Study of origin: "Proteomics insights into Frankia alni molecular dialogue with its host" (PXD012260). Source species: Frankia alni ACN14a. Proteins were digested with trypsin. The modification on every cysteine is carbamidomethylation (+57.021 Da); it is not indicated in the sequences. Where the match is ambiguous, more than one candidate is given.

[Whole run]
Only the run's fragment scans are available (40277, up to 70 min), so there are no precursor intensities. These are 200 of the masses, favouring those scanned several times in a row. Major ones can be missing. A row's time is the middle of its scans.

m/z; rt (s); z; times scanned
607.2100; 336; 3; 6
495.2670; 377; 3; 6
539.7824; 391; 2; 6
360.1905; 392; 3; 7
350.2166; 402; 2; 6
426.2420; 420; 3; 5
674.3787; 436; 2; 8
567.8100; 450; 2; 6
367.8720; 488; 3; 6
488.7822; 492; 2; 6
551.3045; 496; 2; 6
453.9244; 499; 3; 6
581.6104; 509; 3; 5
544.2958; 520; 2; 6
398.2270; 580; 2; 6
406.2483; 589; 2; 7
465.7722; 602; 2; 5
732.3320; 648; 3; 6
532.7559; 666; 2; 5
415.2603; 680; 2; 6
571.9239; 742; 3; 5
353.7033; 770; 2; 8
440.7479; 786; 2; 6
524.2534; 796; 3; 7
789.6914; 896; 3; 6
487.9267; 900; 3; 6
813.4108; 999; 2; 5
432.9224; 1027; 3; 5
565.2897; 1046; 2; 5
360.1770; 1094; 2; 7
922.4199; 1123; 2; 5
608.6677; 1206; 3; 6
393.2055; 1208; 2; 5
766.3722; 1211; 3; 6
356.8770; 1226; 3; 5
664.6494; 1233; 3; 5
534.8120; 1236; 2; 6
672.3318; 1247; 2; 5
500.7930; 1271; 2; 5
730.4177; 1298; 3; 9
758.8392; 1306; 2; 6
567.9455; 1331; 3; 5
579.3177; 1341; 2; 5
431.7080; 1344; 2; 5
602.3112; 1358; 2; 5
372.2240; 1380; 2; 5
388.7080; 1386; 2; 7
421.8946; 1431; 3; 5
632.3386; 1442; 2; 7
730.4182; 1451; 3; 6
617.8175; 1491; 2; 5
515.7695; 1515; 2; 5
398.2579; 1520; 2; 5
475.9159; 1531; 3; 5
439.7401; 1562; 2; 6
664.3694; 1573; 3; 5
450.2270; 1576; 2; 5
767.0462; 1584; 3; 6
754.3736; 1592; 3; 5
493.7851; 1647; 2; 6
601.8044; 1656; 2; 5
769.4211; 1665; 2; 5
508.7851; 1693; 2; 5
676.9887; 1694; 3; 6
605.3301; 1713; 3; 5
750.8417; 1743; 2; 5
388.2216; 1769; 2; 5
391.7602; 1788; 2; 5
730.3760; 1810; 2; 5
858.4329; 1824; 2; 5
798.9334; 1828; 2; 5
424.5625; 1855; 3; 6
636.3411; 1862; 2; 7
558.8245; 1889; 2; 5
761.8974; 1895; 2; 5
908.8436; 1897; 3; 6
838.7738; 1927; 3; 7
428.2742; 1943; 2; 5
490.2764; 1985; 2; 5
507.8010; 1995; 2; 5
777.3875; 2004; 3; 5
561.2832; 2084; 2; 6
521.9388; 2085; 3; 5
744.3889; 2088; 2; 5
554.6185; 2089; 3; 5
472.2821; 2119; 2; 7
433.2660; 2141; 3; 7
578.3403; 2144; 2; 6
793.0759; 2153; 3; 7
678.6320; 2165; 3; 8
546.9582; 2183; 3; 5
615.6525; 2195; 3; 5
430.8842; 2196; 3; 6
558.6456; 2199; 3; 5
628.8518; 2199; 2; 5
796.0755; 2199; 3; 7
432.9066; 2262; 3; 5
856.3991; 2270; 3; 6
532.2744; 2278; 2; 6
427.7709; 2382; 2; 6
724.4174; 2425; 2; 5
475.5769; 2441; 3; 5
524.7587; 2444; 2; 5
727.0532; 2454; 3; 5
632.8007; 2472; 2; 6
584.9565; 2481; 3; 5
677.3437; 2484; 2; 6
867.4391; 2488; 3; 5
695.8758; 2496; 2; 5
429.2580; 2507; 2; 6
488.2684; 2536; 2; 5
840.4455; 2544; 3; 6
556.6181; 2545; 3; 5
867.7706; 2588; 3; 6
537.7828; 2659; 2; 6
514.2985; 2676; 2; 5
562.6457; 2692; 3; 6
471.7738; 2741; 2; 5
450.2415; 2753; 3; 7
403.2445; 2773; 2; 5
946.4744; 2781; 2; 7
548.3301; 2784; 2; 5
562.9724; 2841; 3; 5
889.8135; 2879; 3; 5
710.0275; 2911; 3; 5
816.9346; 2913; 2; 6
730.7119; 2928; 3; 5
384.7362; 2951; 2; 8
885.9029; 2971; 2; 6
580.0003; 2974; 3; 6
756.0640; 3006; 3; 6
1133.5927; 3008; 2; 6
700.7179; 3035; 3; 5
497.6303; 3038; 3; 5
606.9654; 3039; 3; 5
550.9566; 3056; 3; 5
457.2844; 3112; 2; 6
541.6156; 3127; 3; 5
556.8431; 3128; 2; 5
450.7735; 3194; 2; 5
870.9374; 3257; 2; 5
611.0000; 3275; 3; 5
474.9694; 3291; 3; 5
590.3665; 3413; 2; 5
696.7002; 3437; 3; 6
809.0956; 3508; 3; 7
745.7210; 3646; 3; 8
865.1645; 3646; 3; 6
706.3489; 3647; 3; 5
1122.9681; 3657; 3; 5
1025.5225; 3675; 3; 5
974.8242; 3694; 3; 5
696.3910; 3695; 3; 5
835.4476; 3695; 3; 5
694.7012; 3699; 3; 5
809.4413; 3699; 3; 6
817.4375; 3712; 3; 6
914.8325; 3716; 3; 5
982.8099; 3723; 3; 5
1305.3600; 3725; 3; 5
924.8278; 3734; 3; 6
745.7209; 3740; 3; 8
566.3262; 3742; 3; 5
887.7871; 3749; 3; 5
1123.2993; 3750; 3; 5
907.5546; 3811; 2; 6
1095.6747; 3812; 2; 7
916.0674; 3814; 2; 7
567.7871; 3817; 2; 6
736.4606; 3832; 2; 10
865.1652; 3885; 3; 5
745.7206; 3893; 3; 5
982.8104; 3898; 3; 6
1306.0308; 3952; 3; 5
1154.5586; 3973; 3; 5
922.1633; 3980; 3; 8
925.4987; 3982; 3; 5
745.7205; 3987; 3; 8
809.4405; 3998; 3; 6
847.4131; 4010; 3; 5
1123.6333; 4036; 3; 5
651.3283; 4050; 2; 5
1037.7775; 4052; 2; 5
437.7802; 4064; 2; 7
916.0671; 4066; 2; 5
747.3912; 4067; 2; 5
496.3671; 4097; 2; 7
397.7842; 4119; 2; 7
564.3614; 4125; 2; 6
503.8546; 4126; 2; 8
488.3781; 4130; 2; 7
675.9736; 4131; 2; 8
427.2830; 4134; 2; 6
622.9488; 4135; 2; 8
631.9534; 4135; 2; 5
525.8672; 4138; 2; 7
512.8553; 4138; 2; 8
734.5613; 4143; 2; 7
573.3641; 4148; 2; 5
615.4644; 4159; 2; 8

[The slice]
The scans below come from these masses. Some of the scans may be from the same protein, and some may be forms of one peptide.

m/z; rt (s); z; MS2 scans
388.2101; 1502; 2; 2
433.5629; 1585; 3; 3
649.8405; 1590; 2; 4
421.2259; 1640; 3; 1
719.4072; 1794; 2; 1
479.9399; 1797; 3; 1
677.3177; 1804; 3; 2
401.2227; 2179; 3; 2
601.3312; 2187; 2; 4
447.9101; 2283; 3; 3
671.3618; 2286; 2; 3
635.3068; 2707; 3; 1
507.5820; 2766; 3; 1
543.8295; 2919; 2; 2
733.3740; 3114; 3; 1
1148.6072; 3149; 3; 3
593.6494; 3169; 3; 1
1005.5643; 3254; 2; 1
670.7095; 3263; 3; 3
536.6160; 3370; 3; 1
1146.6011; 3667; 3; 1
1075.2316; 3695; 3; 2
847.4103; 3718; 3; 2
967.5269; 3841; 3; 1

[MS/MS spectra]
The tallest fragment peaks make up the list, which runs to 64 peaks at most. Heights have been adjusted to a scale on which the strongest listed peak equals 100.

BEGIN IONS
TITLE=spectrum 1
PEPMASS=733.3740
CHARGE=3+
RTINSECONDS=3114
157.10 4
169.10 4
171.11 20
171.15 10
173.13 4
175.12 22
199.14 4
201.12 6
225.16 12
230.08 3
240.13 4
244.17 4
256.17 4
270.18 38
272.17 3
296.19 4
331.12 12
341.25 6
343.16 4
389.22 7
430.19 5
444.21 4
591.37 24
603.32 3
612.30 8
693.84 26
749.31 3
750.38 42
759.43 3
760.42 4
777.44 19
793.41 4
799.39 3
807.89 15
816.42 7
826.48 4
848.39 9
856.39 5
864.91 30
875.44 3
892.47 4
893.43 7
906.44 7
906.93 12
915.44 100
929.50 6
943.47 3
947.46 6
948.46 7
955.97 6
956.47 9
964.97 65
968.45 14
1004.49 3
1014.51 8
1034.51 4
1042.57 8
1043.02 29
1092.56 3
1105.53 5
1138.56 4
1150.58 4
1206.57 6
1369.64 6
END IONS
Leading candidate: LGVVTNDIYTTEDADFLRR [99%]
Annotation:
157.10 int GV
171.11 b2+
171.15 int VV-CO
173.13 int VT-CO
175.12 y1+
199.14 int VV
201.12 int VT
230.08 int ND
256.17 int GVV
270.18 b3+
296.19 y4++
331.12 int TND
343.16 int NDI
389.22 y6++
430.19 int VTND
444.21 int TNDI
591.37 y4+
612.30 y10++
693.84 y11++
750.38 y12++
759.43 y6-H2O+
777.44 y6+
807.89 y13++
864.91 y14++
875.44 y7-NH3+
892.47 y7+
906.44 y15-H2O++
906.93 y15-NH3++
915.44 y15++
955.97 y16-H2O++
956.47 y16-NH3++
964.97 y16++
1004.49 y8-NH3+
1014.51 y17++
1034.51 y18-NH3++
1043.02 y18++
1105.53 y9-NH3+
1206.57 y10-NH3+
1369.64 y11-NH3+

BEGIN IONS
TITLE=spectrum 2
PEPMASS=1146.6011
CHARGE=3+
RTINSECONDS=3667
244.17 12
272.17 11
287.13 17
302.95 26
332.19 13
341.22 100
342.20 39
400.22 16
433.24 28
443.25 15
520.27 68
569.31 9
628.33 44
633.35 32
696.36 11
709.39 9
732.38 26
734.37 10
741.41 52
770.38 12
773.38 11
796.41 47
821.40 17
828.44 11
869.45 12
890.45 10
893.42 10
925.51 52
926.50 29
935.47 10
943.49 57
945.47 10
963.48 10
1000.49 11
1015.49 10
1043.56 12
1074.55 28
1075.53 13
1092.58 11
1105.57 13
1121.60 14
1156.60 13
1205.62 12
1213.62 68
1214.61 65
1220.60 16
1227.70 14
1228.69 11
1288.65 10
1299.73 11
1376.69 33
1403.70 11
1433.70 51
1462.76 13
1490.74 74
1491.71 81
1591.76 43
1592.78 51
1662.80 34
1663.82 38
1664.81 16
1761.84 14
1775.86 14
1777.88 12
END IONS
Leading candidate: no peptide assigned

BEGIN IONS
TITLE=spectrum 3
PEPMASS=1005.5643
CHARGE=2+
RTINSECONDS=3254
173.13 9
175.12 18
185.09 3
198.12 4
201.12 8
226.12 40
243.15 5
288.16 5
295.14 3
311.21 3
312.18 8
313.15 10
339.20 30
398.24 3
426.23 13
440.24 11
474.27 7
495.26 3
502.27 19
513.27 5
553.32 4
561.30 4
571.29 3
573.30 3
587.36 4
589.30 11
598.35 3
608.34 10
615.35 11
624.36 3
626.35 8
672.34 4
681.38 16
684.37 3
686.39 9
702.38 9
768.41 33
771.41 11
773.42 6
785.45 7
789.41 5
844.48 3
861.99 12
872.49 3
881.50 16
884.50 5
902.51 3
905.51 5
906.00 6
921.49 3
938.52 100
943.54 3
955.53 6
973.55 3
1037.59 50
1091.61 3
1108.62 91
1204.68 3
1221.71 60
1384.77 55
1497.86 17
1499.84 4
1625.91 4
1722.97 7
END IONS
Leading candidate: TVSPQLYIAVGISGAIQHR [99%]
Annotation:
173.13 a2+
175.12 y1+
185.09 int SP
198.12 int PQ-CO
201.12 b2+
226.12 int PQ
288.16 b3+
295.14 int SPQ-H2O
312.18 y2+
313.15 int SPQ
339.20 int PQL
426.23 int SPQL
440.24 y3+
495.26 b5-H2O+
502.27 int PQLY
513.27 b5+
553.32 y4+
608.34 b6-H2O+
615.35 int PQLYI
624.36 y5+
626.35 b6+
681.38 y6+
684.37 y13-NH3++
686.39 int PQLYIA
768.41 y7+
771.41 b7-H2O+
789.41 b7+
861.99 y16++
881.50 y8+
902.51 b8+
905.51 y17++
921.49 y9-NH3+
938.52 y9+
955.53 b9-H2O+
1037.59 y10+
1091.61 y11-NH3+
1108.62 y11+
1204.68 y12-NH3+
1221.71 y12+
1384.77 y13+
1497.86 y14+
1625.91 y15+
1722.97 y16+

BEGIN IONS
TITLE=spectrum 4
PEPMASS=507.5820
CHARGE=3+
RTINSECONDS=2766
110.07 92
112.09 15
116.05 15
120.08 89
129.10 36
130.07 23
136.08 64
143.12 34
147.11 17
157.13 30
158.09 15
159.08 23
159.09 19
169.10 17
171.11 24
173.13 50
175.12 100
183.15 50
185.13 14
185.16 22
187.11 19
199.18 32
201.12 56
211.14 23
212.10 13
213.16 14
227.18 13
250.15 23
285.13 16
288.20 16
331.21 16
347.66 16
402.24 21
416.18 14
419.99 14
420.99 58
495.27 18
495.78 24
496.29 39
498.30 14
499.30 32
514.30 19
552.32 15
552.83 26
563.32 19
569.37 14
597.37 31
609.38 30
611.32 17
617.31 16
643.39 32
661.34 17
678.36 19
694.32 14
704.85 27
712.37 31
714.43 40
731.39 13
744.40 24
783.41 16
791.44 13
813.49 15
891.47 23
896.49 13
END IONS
Leading candidate: VDMFHFTGSPAVGR [90%]
Annotation:
110.07 imm H
112.09 imm R-NH3
120.08 imm F
158.09 y1-NH3+
175.12 y1+
187.11 a2+
250.15 y5++
331.21 y3+
402.24 y4+
416.18 int MFH
499.30 y5+
744.40 y8+
891.47 y9+

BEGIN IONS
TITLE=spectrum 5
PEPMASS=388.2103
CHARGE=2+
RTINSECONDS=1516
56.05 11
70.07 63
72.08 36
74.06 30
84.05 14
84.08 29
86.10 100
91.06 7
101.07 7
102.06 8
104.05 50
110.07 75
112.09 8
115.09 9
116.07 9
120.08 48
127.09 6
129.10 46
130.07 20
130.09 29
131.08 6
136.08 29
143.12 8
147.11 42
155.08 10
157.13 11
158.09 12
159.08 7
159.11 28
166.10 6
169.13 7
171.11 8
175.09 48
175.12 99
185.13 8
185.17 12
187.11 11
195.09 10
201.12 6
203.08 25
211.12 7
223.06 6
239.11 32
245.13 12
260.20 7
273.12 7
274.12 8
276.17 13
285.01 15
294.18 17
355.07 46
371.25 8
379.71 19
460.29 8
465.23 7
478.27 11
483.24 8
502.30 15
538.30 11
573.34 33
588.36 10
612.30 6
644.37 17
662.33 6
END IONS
Leading candidate: MAALVDR [35%]
Annotation:
72.08 imm V
86.10 imm L/I
104.05 imm M
112.09 imm R-NH3
158.09 y1-NH3+
175.09 a2+
175.12 y1+
203.08 b2+
273.12 y2-NH3+
274.12 b3+
502.30 y4+
573.34 y5+
644.37 y6+

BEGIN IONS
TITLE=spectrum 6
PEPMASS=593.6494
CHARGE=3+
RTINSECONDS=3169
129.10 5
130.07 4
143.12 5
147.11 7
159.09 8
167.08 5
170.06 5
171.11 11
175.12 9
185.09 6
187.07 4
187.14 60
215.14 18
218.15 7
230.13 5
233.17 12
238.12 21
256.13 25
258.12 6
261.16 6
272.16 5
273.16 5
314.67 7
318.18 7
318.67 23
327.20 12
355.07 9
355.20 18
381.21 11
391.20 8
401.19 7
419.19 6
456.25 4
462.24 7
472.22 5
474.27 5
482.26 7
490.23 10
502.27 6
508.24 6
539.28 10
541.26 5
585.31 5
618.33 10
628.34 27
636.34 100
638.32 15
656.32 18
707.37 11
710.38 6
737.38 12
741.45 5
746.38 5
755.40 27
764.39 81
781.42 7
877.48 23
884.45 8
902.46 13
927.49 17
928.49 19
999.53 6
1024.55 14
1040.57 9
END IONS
Leading candidate: TLGEPSAVFLGAPGTYAK [99%]
Annotation:
129.10 y1-H2O+
143.12 int LG-CO
147.11 y1+
167.08 int PS-H2O
171.11 int LG
185.09 int PS
187.07 int GE
187.14 a2+
215.14 b2+
218.15 y2+
233.17 int FL-CO
238.12 int PSA-H2O
256.13 int PSA
261.16 int FL
272.16 b3+
318.18 int AVF
318.67 y6++
355.20 int PSAV
381.21 y3+
482.26 y4+
490.23 int PGTYA
539.28 y5+
618.33 y6-H2O+
636.34 y6+
656.32 b7+
707.37 y7+
737.38 b8-H2O+
746.38 y8-H2O+
755.40 b8+
764.39 y8+
877.48 y9+
884.45 b9-H2O+
902.46 b9+
1024.55 y10+
Probably mixed in: WAFASYVVSR, charge 2, m/z 593.31; its peaks: y1+ 175.12, b2+ 258.12, y6+ 710.38, y7+ 781.42, y8+ 928.49, y9+ 999.53

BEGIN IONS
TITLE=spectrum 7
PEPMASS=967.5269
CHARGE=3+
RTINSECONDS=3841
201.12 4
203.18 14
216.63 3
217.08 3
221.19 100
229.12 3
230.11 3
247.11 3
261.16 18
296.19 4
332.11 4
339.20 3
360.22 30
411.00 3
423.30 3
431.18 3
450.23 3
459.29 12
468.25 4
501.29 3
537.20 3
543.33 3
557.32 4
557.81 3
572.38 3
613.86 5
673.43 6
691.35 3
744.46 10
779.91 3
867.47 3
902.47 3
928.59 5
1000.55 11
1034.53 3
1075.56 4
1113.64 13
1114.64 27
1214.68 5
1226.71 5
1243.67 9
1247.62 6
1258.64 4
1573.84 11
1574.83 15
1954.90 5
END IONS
Leading candidate: no confident match
Several fragments fit a peptide of similar m/z: VM(ox)QTSKPLVIISEDVEGEALATLVVNK, charge 3, m/z 967.19; its peaks: b2+ 247.11, y2+ 261.16, y3+ 360.22, y4+ 459.29, y5+ 572.38, y6+ 673.43, b6+ 691.35, y7+ 744.46, b9+ 1000.55, b10+ 1113.64, y11+ 1114.64, b11+ 1226.71

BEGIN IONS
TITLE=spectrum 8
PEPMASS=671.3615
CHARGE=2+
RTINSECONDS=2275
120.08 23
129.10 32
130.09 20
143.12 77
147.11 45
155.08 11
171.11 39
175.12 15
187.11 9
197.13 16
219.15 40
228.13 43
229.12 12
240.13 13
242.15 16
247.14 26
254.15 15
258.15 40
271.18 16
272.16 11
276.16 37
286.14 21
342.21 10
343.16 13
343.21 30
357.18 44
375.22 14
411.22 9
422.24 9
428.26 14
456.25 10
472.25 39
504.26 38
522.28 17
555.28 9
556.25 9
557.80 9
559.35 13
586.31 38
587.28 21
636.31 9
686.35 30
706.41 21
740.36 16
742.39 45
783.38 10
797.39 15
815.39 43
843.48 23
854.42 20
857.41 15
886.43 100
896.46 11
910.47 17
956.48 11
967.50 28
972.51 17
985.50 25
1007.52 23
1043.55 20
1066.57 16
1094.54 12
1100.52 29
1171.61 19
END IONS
Leading candidate: GLGAAEHFALVEK [99%]
Annotation:
120.08 imm F
129.10 y1-H2O+
130.09 y1-NH3+
143.12 a2+
147.11 y1+
171.11 b2+
228.13 b3+
229.12 int VE
242.15 int LGA
258.15 y2-H2O+
276.16 y2+
375.22 y3+
422.24 y7++
522.28 y9++
557.80 y10++
559.35 y5+
586.31 y11++
636.31 b7+
706.41 y6+
783.38 b8+
843.48 y7+
854.42 b9+
967.50 b10+
972.51 y8+
1043.55 y9+
1066.57 b11+
1171.61 y11+
Probably mixed in: VFSPGLNAYGSTK, charge 2, m/z 670.84; its peaks: b2+ 247.14, y5+ 555.28, y7+ 740.36, y9+ 910.47, y10+ 1007.52, y11+ 1094.54

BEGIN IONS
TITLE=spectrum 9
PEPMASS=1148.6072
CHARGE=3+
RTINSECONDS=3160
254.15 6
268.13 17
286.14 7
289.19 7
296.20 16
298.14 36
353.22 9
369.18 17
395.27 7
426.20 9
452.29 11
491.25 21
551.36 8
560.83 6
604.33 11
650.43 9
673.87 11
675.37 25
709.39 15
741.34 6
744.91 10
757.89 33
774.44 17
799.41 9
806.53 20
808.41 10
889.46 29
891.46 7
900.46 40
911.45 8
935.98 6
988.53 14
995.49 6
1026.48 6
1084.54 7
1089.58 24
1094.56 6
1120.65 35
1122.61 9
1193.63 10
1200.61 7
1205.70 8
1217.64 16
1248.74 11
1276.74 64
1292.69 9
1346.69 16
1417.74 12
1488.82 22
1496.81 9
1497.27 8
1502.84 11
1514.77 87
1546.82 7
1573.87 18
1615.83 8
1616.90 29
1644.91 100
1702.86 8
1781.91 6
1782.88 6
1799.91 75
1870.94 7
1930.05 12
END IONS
Leading candidate: GVPVVVVRPNSTAPEAAPSTPAEQTVDVAISDAAK [99%]
Annotation:
254.15 b3+
268.13 int PST-H2O
286.14 int PST
289.19 y3+
296.20 int VPV
298.14 int APE
353.22 b4+
369.18 int APEA
395.27 int VPVV
452.29 b5+
491.25 y5+
551.36 b6+
604.33 y6+
650.43 int PVVVVR
675.37 y7+
757.89 y15++
774.44 y8+
799.41 y16-H2O++
806.53 b8+
808.41 y16++
889.46 y9+
891.46 y18-H2O++
900.46 y18++
935.98 y19++
988.53 y10+
1084.54 y22++
1089.58 y11+
1200.61 y12-NH3+
1205.70 b12+
1217.64 y12+
1248.74 a13+
1276.74 b13+
1346.69 y13+
1502.84 b15+
1514.77 y15+
1573.87 b16+
1615.83 y16+
1616.90 a17+
1644.91 b17+
1702.86 y17+
1782.88 y18-NH3+
1799.91 y18+
1870.94 y19+
1930.05 b20+

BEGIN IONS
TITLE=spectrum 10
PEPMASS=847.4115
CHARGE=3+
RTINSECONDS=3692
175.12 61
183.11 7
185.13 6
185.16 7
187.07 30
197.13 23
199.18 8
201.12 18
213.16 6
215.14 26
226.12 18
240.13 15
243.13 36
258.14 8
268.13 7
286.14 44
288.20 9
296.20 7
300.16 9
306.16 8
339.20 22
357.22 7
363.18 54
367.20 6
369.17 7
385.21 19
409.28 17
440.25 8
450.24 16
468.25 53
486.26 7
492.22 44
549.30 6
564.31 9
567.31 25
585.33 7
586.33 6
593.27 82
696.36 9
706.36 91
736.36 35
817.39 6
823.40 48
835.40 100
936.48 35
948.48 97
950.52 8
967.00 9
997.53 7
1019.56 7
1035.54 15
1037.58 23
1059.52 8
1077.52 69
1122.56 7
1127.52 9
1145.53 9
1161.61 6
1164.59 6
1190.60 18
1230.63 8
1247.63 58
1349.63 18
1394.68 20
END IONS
Leading candidate: no peptide assigned
Several fragments fit a peptide of similar m/z: EGVVTVEESNTFGLELELTEGMR, charge 3, m/z 847.08; its peaks: y1+ 175.12, b2+ 187.07, b3+ 286.14, y2+ 306.16, y3+ 363.18, b4+ 385.21, b5+ 486.26, y4+ 492.22, y5+ 593.27, y6+ 706.36, y7+ 835.40, y8+ 948.48, y9+ 1077.52, b11+ 1145.53, y11+ 1247.63, b13+ 1349.63

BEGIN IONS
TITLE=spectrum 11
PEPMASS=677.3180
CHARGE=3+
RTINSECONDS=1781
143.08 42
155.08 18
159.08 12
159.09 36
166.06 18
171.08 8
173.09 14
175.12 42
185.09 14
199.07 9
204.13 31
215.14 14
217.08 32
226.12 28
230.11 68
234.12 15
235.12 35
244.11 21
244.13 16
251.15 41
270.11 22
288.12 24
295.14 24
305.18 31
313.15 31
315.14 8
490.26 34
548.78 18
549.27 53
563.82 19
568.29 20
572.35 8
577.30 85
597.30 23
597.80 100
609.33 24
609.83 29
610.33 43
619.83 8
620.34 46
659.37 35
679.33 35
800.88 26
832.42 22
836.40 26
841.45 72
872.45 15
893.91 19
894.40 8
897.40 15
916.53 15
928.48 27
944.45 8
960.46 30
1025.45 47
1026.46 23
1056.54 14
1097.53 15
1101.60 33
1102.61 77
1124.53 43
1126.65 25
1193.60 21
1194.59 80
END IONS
Leading candidate: AATDAGWYPHQN(deam)QVGQTGK [85%]; else AATDAGWYPHQNQ(deam)VGQTGK [10%]
The site of the modification is ambiguous.
Annotation under the best match:
143.08 b2+
159.09 imm W
204.13 y2+
226.12 b3-H2O+
244.13 b3+
270.11 int ATD-H2O
288.12 int ATD
305.18 y3+
490.26 y5+
549.27 y10++
597.80 y11++
679.33 y12++
800.88 y14++
832.42 y8+
836.40 y15++
893.91 y16++
1097.53 y10+
1194.59 y11+

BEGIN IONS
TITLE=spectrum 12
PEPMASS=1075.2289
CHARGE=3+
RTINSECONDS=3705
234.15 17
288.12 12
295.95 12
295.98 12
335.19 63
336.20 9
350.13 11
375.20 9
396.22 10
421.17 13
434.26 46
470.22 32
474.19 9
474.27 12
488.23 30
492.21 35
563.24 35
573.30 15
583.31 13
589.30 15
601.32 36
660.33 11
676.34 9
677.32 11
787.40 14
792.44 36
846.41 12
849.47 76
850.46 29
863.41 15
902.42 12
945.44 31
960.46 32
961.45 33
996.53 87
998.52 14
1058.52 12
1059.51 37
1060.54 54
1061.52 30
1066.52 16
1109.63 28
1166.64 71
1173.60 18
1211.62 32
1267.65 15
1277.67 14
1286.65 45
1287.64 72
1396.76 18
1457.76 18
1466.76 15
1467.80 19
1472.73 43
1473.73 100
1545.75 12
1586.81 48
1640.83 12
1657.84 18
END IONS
Leading candidate: TESGLIWDATALTADLVATQGIFGGSTIVTSK [90%]
Annotation:
234.15 y2+
288.12 int DAT
335.19 y3+
375.20 int GIFG
434.26 y4+
470.22 b5-H2O+
488.23 b5+
583.31 b6-H2O+
601.32 b6+
787.40 b7+
792.44 y8+
849.47 y9+
902.42 b8+
996.53 y10+
998.52 y30+++
1109.63 y11+
1166.64 y12+
1277.67 y13-NH3+
1466.76 y15+
1545.75 b15+
1640.83 b16-H2O+

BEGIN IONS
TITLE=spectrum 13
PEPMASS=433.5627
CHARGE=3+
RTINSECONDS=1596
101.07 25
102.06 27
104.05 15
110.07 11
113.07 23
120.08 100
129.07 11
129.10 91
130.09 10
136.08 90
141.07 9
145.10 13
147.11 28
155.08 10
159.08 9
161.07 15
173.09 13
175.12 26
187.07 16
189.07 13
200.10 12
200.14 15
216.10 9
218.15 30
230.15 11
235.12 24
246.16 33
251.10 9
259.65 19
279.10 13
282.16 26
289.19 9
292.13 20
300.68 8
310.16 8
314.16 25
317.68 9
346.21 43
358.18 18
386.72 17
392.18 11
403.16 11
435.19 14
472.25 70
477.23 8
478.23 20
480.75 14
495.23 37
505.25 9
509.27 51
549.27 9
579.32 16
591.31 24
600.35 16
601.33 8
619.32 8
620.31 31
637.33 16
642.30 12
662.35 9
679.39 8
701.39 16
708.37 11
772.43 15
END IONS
Leading candidate: AKDYLAQYGAAK [99%]
Annotation:
101.07 imm Q
129.10 y1-H2O+
130.09 y1-NH3+
136.08 imm Y
145.10 y3++
147.11 y1+
200.10 int GAA
200.14 b2+
218.15 y2+
289.19 y3+
292.13 int YGA
346.21 y4+
392.18 int DYL
478.23 b4+
509.27 y5+
591.31 b5+
620.31 y6-NH3+
637.33 y6+
662.35 b6+
708.37 y7+

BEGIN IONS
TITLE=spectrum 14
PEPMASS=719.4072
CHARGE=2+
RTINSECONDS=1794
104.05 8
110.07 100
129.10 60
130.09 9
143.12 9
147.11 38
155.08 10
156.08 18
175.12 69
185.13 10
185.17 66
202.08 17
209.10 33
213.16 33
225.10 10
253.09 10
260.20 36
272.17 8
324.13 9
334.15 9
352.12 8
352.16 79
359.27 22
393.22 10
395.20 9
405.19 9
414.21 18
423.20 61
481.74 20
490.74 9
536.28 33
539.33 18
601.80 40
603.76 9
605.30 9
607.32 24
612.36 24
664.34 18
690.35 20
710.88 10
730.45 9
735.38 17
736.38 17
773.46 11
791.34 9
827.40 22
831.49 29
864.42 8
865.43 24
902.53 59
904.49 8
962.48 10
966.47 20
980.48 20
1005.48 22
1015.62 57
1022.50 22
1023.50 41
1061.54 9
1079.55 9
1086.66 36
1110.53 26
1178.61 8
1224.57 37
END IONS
Leading candidate: VDHALATGNTVVLK [99%]
Annotation:
110.07 imm H
129.10 y1-H2O+
130.09 y1-NH3+
147.11 y1+
185.13 int AL
209.10 int HA
225.10 int DH-CO
253.09 int DH
260.20 y2+
324.13 int DHA
334.15 b3-H2O+
352.16 b3+
359.27 y3+
393.22 int HALA
395.20 a4+
405.19 b4-H2O+
423.20 b4+
481.74 b10-H2O++
490.74 b10++
536.28 b5+
607.32 b6+
612.36 y12++
710.88 prec-NH3++
730.45 y7+
831.49 y8+
902.53 y9+
962.48 b10-H2O+
980.48 b10+
1015.62 y10+
1061.54 b11-H2O+
1079.55 b11+
1086.66 y11+
1178.61 b12+
Probably mixed in: LVNSGTEATMSAVR, charge 2, m/z 718.36; its peaks: y1+ 175.12, b2+ 213.16, y6+ 664.34, y7+ 735.38, y8+ 864.42, y10+ 1022.50

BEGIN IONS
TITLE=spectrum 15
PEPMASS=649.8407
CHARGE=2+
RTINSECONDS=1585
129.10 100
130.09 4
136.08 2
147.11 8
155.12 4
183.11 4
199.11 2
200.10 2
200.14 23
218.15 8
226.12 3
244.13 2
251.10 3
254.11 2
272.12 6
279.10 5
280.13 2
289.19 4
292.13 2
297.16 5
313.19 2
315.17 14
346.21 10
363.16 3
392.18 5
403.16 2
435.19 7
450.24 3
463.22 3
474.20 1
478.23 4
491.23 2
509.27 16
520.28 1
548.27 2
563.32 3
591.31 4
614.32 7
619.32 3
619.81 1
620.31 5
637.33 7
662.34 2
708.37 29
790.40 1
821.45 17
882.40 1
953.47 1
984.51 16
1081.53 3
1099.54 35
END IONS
The same neutral mass as scan 13, at another charge and at about the same time. The peaks in common include that scan's b6+, y1+, y2+, y3+, y4+, y5+, y6+ and y7+.
Leading candidate: AKDYLAQYGAAK [99%]
Annotation:
129.10 y1-H2O+
130.09 y1-NH3+
136.08 imm Y
147.11 y1+
183.11 b2-NH3+
200.10 int AQ
200.14 b2+
218.15 y2+
244.13 int KD
251.10 int DY-CO
279.10 int DY
289.19 y3+
292.13 int QY
297.16 b3-H2O+
313.19 int LAQ
315.17 b3+
346.21 y4+
363.16 int AQY
392.18 int DYL
450.24 a4+
463.22 int DYLA
478.23 b4+
509.27 y5+
520.28 int KDYL
591.31 b5+
614.32 y11++
620.31 y6-NH3+
637.33 y6+
662.34 b6+
708.37 y7+
790.40 b7+
821.45 y8+
953.47 b8+
984.51 y9+
1081.53 b10+
1099.54 y10+

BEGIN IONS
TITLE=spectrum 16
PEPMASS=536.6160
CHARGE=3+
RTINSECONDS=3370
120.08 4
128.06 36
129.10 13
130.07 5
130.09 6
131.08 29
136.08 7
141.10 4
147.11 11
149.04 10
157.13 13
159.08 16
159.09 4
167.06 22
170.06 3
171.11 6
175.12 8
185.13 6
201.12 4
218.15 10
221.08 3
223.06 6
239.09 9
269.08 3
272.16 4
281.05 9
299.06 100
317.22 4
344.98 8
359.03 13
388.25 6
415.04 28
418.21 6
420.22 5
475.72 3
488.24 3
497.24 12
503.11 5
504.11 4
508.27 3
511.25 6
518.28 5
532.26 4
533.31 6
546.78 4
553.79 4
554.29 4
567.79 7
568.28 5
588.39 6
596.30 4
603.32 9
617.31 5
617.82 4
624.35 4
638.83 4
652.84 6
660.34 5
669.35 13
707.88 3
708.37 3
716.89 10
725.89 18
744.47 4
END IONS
Leading candidate: no peptide assigned

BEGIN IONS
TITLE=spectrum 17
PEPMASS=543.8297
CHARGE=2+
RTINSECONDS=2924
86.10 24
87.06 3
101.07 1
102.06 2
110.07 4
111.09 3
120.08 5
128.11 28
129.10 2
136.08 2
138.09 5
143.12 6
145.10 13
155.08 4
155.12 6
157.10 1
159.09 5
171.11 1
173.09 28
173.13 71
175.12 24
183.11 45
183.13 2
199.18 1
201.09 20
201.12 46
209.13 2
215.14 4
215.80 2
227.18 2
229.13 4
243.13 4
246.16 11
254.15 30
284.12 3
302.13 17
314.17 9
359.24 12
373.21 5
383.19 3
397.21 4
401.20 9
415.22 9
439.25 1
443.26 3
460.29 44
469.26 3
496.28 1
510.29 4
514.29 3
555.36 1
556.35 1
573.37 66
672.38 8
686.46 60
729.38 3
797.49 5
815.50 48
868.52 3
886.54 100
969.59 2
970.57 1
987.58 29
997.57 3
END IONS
Leading candidate: VTAELLTLAR [99%]
Annotation:
86.10 imm L/I
102.06 imm E
145.10 int TA-CO
155.08 int TA-H2O
173.09 int TA
173.13 a2+
175.12 y1+
183.11 b2-H2O+
199.18 int LL-CO
201.09 int AE
201.12 b2+
215.14 int LT
227.18 int LL
229.13 y2-NH3+
243.13 int EL
246.16 y2+
254.15 b3-H2O+
284.12 int TAE-H2O
302.13 int TAE
314.17 int AEL
359.24 y3+
373.21 a4+
383.19 b4-H2O+
401.20 b4+
415.22 int TAEL
443.26 y4-NH3+
460.29 y4+
496.28 b5-H2O+
514.29 b5+
555.36 y5-H2O+
556.35 y5-NH3+
573.37 y5+
686.46 y6+
797.49 y7-H2O+
815.50 y7+
868.52 y8-H2O+
886.54 y8+
987.58 y9+

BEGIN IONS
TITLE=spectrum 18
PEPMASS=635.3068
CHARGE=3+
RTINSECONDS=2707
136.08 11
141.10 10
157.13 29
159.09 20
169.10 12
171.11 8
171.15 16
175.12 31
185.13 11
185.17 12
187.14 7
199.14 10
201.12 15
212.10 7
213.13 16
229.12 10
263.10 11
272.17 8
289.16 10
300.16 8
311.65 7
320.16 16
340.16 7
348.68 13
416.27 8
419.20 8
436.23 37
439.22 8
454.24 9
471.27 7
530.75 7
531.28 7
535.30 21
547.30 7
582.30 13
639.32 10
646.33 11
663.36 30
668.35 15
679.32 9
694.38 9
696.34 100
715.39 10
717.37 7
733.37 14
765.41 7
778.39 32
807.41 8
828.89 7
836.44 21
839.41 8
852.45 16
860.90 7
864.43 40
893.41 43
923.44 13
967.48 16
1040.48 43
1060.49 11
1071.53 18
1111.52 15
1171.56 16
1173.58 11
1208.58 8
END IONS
Leading candidate: no confident match

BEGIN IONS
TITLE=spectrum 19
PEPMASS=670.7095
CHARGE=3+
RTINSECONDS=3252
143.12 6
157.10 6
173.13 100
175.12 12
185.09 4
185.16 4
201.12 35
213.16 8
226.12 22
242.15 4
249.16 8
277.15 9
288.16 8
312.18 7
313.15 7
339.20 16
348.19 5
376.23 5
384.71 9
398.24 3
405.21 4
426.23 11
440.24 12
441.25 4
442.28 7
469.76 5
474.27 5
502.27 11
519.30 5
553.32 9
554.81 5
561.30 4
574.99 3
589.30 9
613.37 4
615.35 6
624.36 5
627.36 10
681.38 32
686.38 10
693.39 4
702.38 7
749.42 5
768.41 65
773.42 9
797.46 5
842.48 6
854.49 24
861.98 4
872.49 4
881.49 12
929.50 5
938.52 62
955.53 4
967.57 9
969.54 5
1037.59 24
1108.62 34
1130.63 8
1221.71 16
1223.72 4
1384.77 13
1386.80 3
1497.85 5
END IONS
The same neutral mass as scan 3, at another charge and at about the same time. Shared peaks include that scan's y8+, y9+, y10+, y11+, y12+, y13+, y14+ and y16++.
Leading candidate: TVSPQLYIAVGISGAIQHR [99%]
Annotation:
157.10 int VG
173.13 a2+
175.12 y1+
185.09 int SP
201.12 b2+
226.12 int PQ
242.15 int QL
249.16 int LY-CO
277.15 int LY
288.16 b3+
312.18 y2+
313.15 int SPQ
339.20 int PQL
348.19 int YIA
384.71 y7++
405.21 int QLY
426.23 int SPQL
440.24 y3+
441.25 y8++
469.76 y9++
502.27 int PQLY
519.30 y10++
553.32 y4+
554.81 y11++
574.99 y16+++
615.35 int PQLYI
624.36 y5+
681.38 y6+
686.38 int PQLYIA
749.42 y14++
768.41 y7+
861.98 y16++
881.49 y8+
938.52 y9+
955.53 b9-H2O+
1037.59 y10+
1108.62 y11+
1221.71 y12+
1384.77 y13+
1497.85 y14+

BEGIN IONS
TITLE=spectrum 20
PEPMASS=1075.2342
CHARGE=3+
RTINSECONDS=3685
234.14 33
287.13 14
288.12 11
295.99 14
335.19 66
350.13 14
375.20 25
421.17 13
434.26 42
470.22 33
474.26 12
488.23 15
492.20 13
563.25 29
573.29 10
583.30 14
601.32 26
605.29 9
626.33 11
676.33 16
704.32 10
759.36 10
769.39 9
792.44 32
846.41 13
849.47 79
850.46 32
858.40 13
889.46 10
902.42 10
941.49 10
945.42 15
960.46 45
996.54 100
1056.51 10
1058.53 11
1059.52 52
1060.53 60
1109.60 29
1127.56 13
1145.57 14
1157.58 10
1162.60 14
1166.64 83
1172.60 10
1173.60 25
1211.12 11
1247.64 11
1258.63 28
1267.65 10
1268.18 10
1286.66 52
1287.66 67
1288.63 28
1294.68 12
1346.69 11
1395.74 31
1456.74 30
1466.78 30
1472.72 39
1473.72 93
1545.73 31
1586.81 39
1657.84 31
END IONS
Same precursor as scan 12 and at about the same time. The peaks in common include scan 12's y2+, y3+, y4+, y8+, y9+, y10+, y12+ and y15+.
Leading candidate: TESGLIWDATALTADLVATQGIFGGSTIVTSK [99%]
Annotation:
234.14 y2+
287.13 int TQG
288.12 int DAT
335.19 y3+
375.20 int GIFG
434.26 y4+
470.22 b5-H2O+
488.23 b5+
583.30 b6-H2O+
601.32 b6+
769.39 b7-H2O+
792.44 y8+
849.47 y9+
902.42 b8+
996.54 y10+
1056.51 b10-H2O+
1109.60 y11+
1127.56 b11-H2O+
1166.64 y12+
1258.63 b12+
1294.68 y13+
1395.74 y14+
1466.78 y15+
1545.73 b15+

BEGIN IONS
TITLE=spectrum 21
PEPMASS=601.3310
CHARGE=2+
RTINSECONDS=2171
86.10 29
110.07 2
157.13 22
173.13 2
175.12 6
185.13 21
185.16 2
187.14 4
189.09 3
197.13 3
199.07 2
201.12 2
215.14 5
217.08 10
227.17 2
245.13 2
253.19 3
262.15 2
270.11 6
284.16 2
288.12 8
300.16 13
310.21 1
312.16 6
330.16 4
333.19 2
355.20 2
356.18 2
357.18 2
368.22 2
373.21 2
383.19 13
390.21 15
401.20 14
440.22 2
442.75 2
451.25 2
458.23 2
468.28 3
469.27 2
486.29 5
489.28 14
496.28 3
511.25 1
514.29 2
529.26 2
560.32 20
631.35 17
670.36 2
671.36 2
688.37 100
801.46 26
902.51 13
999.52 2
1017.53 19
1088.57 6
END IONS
Leading candidate: LADTLGAAVGASR [99%]
Annotation:
86.10 imm L/I
157.13 a2+
175.12 y1+
185.13 b2+
187.14 int TL-CO
189.09 int DT-CO
197.13 int TL-H2O
199.07 int DT-H2O
215.14 int TL
217.08 int DT
245.13 y2-NH3+
262.15 y2+
270.11 int ADT-H2O
288.12 int ADT
300.16 b3+
312.16 int DTL-H2O
330.16 int DTL
333.19 y3+
373.21 a4+
383.19 b4-H2O+
390.21 y4+
401.20 b4+
442.75 y10-H2O++
486.29 a5+
489.28 y5+
496.28 b5-H2O+
514.29 b5+
560.32 y6+
631.35 y7+
670.36 y8-H2O+
688.37 y8+
801.46 y9+
902.51 y10+
999.52 y11-H2O+
1017.53 y11+
1088.57 y12+

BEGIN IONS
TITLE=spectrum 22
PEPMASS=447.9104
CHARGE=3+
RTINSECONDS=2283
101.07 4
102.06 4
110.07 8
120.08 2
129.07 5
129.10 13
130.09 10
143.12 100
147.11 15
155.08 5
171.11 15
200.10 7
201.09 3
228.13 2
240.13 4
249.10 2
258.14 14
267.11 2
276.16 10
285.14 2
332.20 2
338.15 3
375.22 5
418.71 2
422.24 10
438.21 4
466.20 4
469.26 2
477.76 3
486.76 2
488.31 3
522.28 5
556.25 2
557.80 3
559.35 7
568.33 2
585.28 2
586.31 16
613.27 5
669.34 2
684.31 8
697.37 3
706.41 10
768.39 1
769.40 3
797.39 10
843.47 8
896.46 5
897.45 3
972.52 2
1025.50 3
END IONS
Same neutral mass as scan 8, at another charge and at about the same time. Shared peaks include scan 8's y5+, y6+, y7+, y7++, y8+, y9++, y10++ and y11++.
Leading candidate: GLGAAEHFALVEK [99%]
Annotation:
101.07 int GA-CO
102.06 imm E
110.07 imm H
120.08 imm F
129.07 int GA
129.10 y1-H2O+
130.09 y1-NH3+
143.12 a2+
147.11 y1+
171.11 b2+
200.10 int GAA
201.09 int AE
228.13 b3+
249.10 int EH-H2O
258.14 y2-H2O+
267.11 int EH
276.16 y2+
285.14 int HF
332.20 int FAL
338.15 int AEH
375.22 y3+
418.71 b9-H2O++
422.24 y7++
469.26 int HFAL
477.76 y8-H2O++
486.76 y8++
488.31 y4+
522.28 y9++
557.80 y10++
559.35 y5+
586.31 y11++
706.41 y6+
843.47 y7+
972.52 y8+

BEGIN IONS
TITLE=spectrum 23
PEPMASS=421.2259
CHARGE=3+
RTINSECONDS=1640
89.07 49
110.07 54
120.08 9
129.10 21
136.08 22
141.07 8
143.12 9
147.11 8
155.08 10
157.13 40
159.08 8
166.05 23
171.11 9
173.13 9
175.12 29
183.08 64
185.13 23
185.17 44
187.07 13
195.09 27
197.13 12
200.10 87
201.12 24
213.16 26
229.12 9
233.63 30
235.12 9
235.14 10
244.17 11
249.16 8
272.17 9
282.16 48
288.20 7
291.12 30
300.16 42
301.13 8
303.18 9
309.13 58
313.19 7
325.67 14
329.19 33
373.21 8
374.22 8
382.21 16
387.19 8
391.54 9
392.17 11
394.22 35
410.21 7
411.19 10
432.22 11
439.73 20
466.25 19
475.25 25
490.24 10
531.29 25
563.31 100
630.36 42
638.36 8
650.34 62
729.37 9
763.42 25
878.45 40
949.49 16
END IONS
Leading candidate: AQLADLSPHGPR [99%]
Annotation:
110.07 imm H
155.08 int GP
157.13 int LA-CO
159.08 int AD-CO
173.13 int LS-CO
175.12 y1+
183.08 b2-NH3+
185.13 int LA
187.07 int AD
195.09 int HG
200.10 b2+
201.12 int LS
229.12 int DL
233.63 y4++
235.12 int PH
272.17 y2+
282.16 y5++
300.16 int LAD
313.19 b3+
325.67 y6++
329.19 y3+
373.21 y7-H2O++
382.21 y7++
387.19 int ADLS
439.73 y8++
466.25 y4+
475.25 y9++
563.31 y5+
650.34 y6+
763.42 y7+
878.45 y8+
949.49 y9+

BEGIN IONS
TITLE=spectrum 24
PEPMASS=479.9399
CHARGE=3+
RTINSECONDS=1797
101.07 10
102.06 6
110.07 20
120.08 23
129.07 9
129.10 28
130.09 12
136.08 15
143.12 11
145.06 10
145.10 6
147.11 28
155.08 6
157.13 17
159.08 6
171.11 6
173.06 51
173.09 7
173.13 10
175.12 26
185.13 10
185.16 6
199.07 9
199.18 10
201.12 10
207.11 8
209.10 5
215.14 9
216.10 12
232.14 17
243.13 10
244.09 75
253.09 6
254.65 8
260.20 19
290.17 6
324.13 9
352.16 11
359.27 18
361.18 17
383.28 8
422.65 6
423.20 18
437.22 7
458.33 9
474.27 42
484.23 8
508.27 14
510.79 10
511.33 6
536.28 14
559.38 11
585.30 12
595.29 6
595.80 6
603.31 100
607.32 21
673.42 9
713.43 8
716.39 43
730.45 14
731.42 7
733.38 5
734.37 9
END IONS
The same neutral mass as scan 14, at another charge and at about the same time. The peaks in common include that scan's b3+, b4+, b5+, b6+, y1+, y2+, y3+ and y7+.
Leading candidate: VDHALATGNTVVLK [99%]
Annotation:
110.07 imm H
129.10 y1-H2O+
130.09 y1-NH3+
147.11 y1+
260.20 y2+
324.13 int DHA
352.16 b3+
359.27 y3+
423.20 b4+
437.22 int DHAL
458.33 y4+
474.27 prec-NH3+++
536.28 b5+
559.38 y5+
607.32 b6+
673.42 y6+
713.43 y7-NH3+
730.45 y7+
Probably mixed in: DGAIEIEGR, charge 2, m/z 480.24; its peaks: b2+ 173.06, y1+ 175.12, y2+ 232.14, b3+ 244.09, y3+ 361.18, y5+ 603.31, y6+ 716.39

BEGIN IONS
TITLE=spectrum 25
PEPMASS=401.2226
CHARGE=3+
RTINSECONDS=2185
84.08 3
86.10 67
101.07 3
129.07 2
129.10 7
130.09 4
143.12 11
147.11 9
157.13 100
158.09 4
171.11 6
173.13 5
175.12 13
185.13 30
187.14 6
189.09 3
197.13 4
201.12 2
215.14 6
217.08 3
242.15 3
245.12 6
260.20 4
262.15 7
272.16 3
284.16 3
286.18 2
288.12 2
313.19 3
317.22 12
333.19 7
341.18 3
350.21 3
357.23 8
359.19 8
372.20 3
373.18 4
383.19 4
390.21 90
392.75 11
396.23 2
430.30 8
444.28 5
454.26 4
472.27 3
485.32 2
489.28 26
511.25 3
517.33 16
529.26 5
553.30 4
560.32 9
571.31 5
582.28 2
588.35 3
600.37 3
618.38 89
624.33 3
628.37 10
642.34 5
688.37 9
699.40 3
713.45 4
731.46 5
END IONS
Same neutral mass as scan 21, at another charge and at about the same time. The peaks in common include scan 21's b2+, y1+, y2+, y3+, y4+, y5+, y6+ and y8+.
Leading candidate: LADTLGAAVGASR [99%]
Annotation:
86.10 imm L/I
101.07 int GA-CO
129.07 int GA
143.12 int LG-CO
157.13 a2+
158.09 y1-NH3+
171.11 int LG
175.12 y1+
185.13 b2+
187.14 int TL-CO
189.09 int DT-CO
197.13 int TL-H2O
215.14 int TL
217.08 int DT
242.15 int LGA
262.15 y2+
272.16 a3+
288.12 int ADT
313.19 int LGAA
333.19 y3+
372.20 y4-H2O+
373.18 y4-NH3+
383.19 b4-H2O+
390.21 y4+
489.28 y5+
553.30 b6-H2O+
560.32 y6+
571.31 b6+
624.33 b7-H2O+
642.34 b7+
688.37 y8+
Probably mixed in: ALTSLGLK, charge 2, m/z 401.76; its peaks: y1+ 147.11, y2+ 260.20, y3+ 317.22, y4+ 430.30, y5+ 517.33, y6+ 618.38, y7+ 731.46

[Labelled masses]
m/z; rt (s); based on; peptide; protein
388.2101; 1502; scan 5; MAALVDR (only a guess); Aldehyde dehydrogenase, an ethanol-utilization protein (Second step) (Q0RMH3), if the peptide is right
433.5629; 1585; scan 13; AKDYLAQYGAAK; Electron transfer flavoprotein alpha-subunit (Alpha-ETF) (Electron transfer flavoprotein large subunit) (ETFLS) (Q0RDG7)
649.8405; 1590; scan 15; AKDYLAQYGAAK; Electron transfer flavoprotein alpha-subunit (Alpha-ETF) (Electron transfer flavoprotein large subunit) (ETFLS) (Q0RDG7)
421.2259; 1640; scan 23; AQLADLSPHGPR; ureG
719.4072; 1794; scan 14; VDHALATGNTVVLK; Aldehyde dehydrogenase, an ethanol-utilization protein (Second step) (Q0RMH3)
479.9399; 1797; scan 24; VDHALATGNTVVLK; Aldehyde dehydrogenase, an ethanol-utilization protein (Second step) (Q0RMH3)
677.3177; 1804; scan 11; AATDAGWYPHQN(deam)QVGQTGK (site uncertain); Electron transfer flavoprotein alpha-subunit (Alpha-ETF) (Electron transfer flavoprotein large subunit) (ETFLS) (Q0RDG7)
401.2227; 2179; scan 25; LADTLGAAVGASR; Electron transfer flavoprotein alpha-subunit (Alpha-ETF) (Electron transfer flavoprotein large subunit) (ETFLS) (Q0RDG7)
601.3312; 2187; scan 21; LADTLGAAVGASR; Electron transfer flavoprotein alpha-subunit (Alpha-ETF) (Electron transfer flavoprotein large subunit) (ETFLS) (Q0RDG7)
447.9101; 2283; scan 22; GLGAAEHFALVEK; Electron transfer flavoprotein alpha-subunit (Alpha-ETF) (Electron transfer flavoprotein large subunit) (ETFLS) (Q0RDG7)
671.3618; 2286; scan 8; GLGAAEHFALVEK; Electron transfer flavoprotein alpha-subunit (Alpha-ETF) (Electron transfer flavoprotein large subunit) (ETFLS) (Q0RDG7)
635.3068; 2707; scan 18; unknown; -
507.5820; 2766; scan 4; VDMFHFTGSPAVGR; Aldehyde dehydrogenase, an ethanol-utilization protein (Second step) (Q0RMH3)
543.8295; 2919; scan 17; VTAELLTLAR; Electron transfer flavoprotein alpha-subunit (Alpha-ETF) (Electron transfer flavoprotein large subunit) (ETFLS) (Q0RDG7)
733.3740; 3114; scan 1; LGVVTNDIYTTEDADFLRR; ureG
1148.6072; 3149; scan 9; GVPVVVVRPNSTAPEAAPSTPAEQTVDVAISDAAK; Electron transfer flavoprotein alpha-subunit (Alpha-ETF) (Electron transfer flavoprotein large subunit) (ETFLS) (Q0RDG7)
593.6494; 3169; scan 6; TLGEPSAVFLGAPGTYAK; Electron transfer flavoprotein alpha-subunit (Alpha-ETF) (Electron transfer flavoprotein large subunit) (ETFLS) (Q0RDG7)
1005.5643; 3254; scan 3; TVSPQLYIAVGISGAIQHR; Electron transfer flavoprotein alpha-subunit (Alpha-ETF) (Electron transfer flavoprotein large subunit) (ETFLS) (Q0RDG7)
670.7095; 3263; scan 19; TVSPQLYIAVGISGAIQHR; Electron transfer flavoprotein alpha-subunit (Alpha-ETF) (Electron transfer flavoprotein large subunit) (ETFLS) (Q0RDG7)
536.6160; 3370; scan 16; unknown; -
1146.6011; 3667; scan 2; unknown; -
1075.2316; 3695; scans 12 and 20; TESGLIWDATALTADLVATQGIFGGSTIVTSK; Electron transfer flavoprotein alpha-subunit (Alpha-ETF) (Electron transfer flavoprotein large subunit) (ETFLS) (Q0RDG7)
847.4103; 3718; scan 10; unknown; -
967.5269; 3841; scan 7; unknown; -

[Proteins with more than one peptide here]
- Scans 1 and 23: 2 peptides of Urease accessory protein UreG (ureG, Q0RM12). These scans cover residues 36-54 and 198-209 of its 217 residues.
- Scans 3, 6, 8, 9, 11, 12, 13, 15, 17, 19, 20, 21, 22 and 25: 9 peptides of Electron transfer flavoprotein alpha-subunit (Alpha-ETF) (Electron transfer flavoprotein large subunit) (ETFLS) (FRAAL5877, Q0RDG7). These scans cover residues 18-57, 109-140, 144-178 and 208-271 of its 320 residues.
- Scans 4, 14 and 24: 2 peptides of Aldehyde dehydrogenase, an ethanol-utilization protein (Second step) (FRAAL2632, Q0RMH3). These scans cover residues 173-186 and 234-247 of its 496 residues. Scan 5 may belong here too.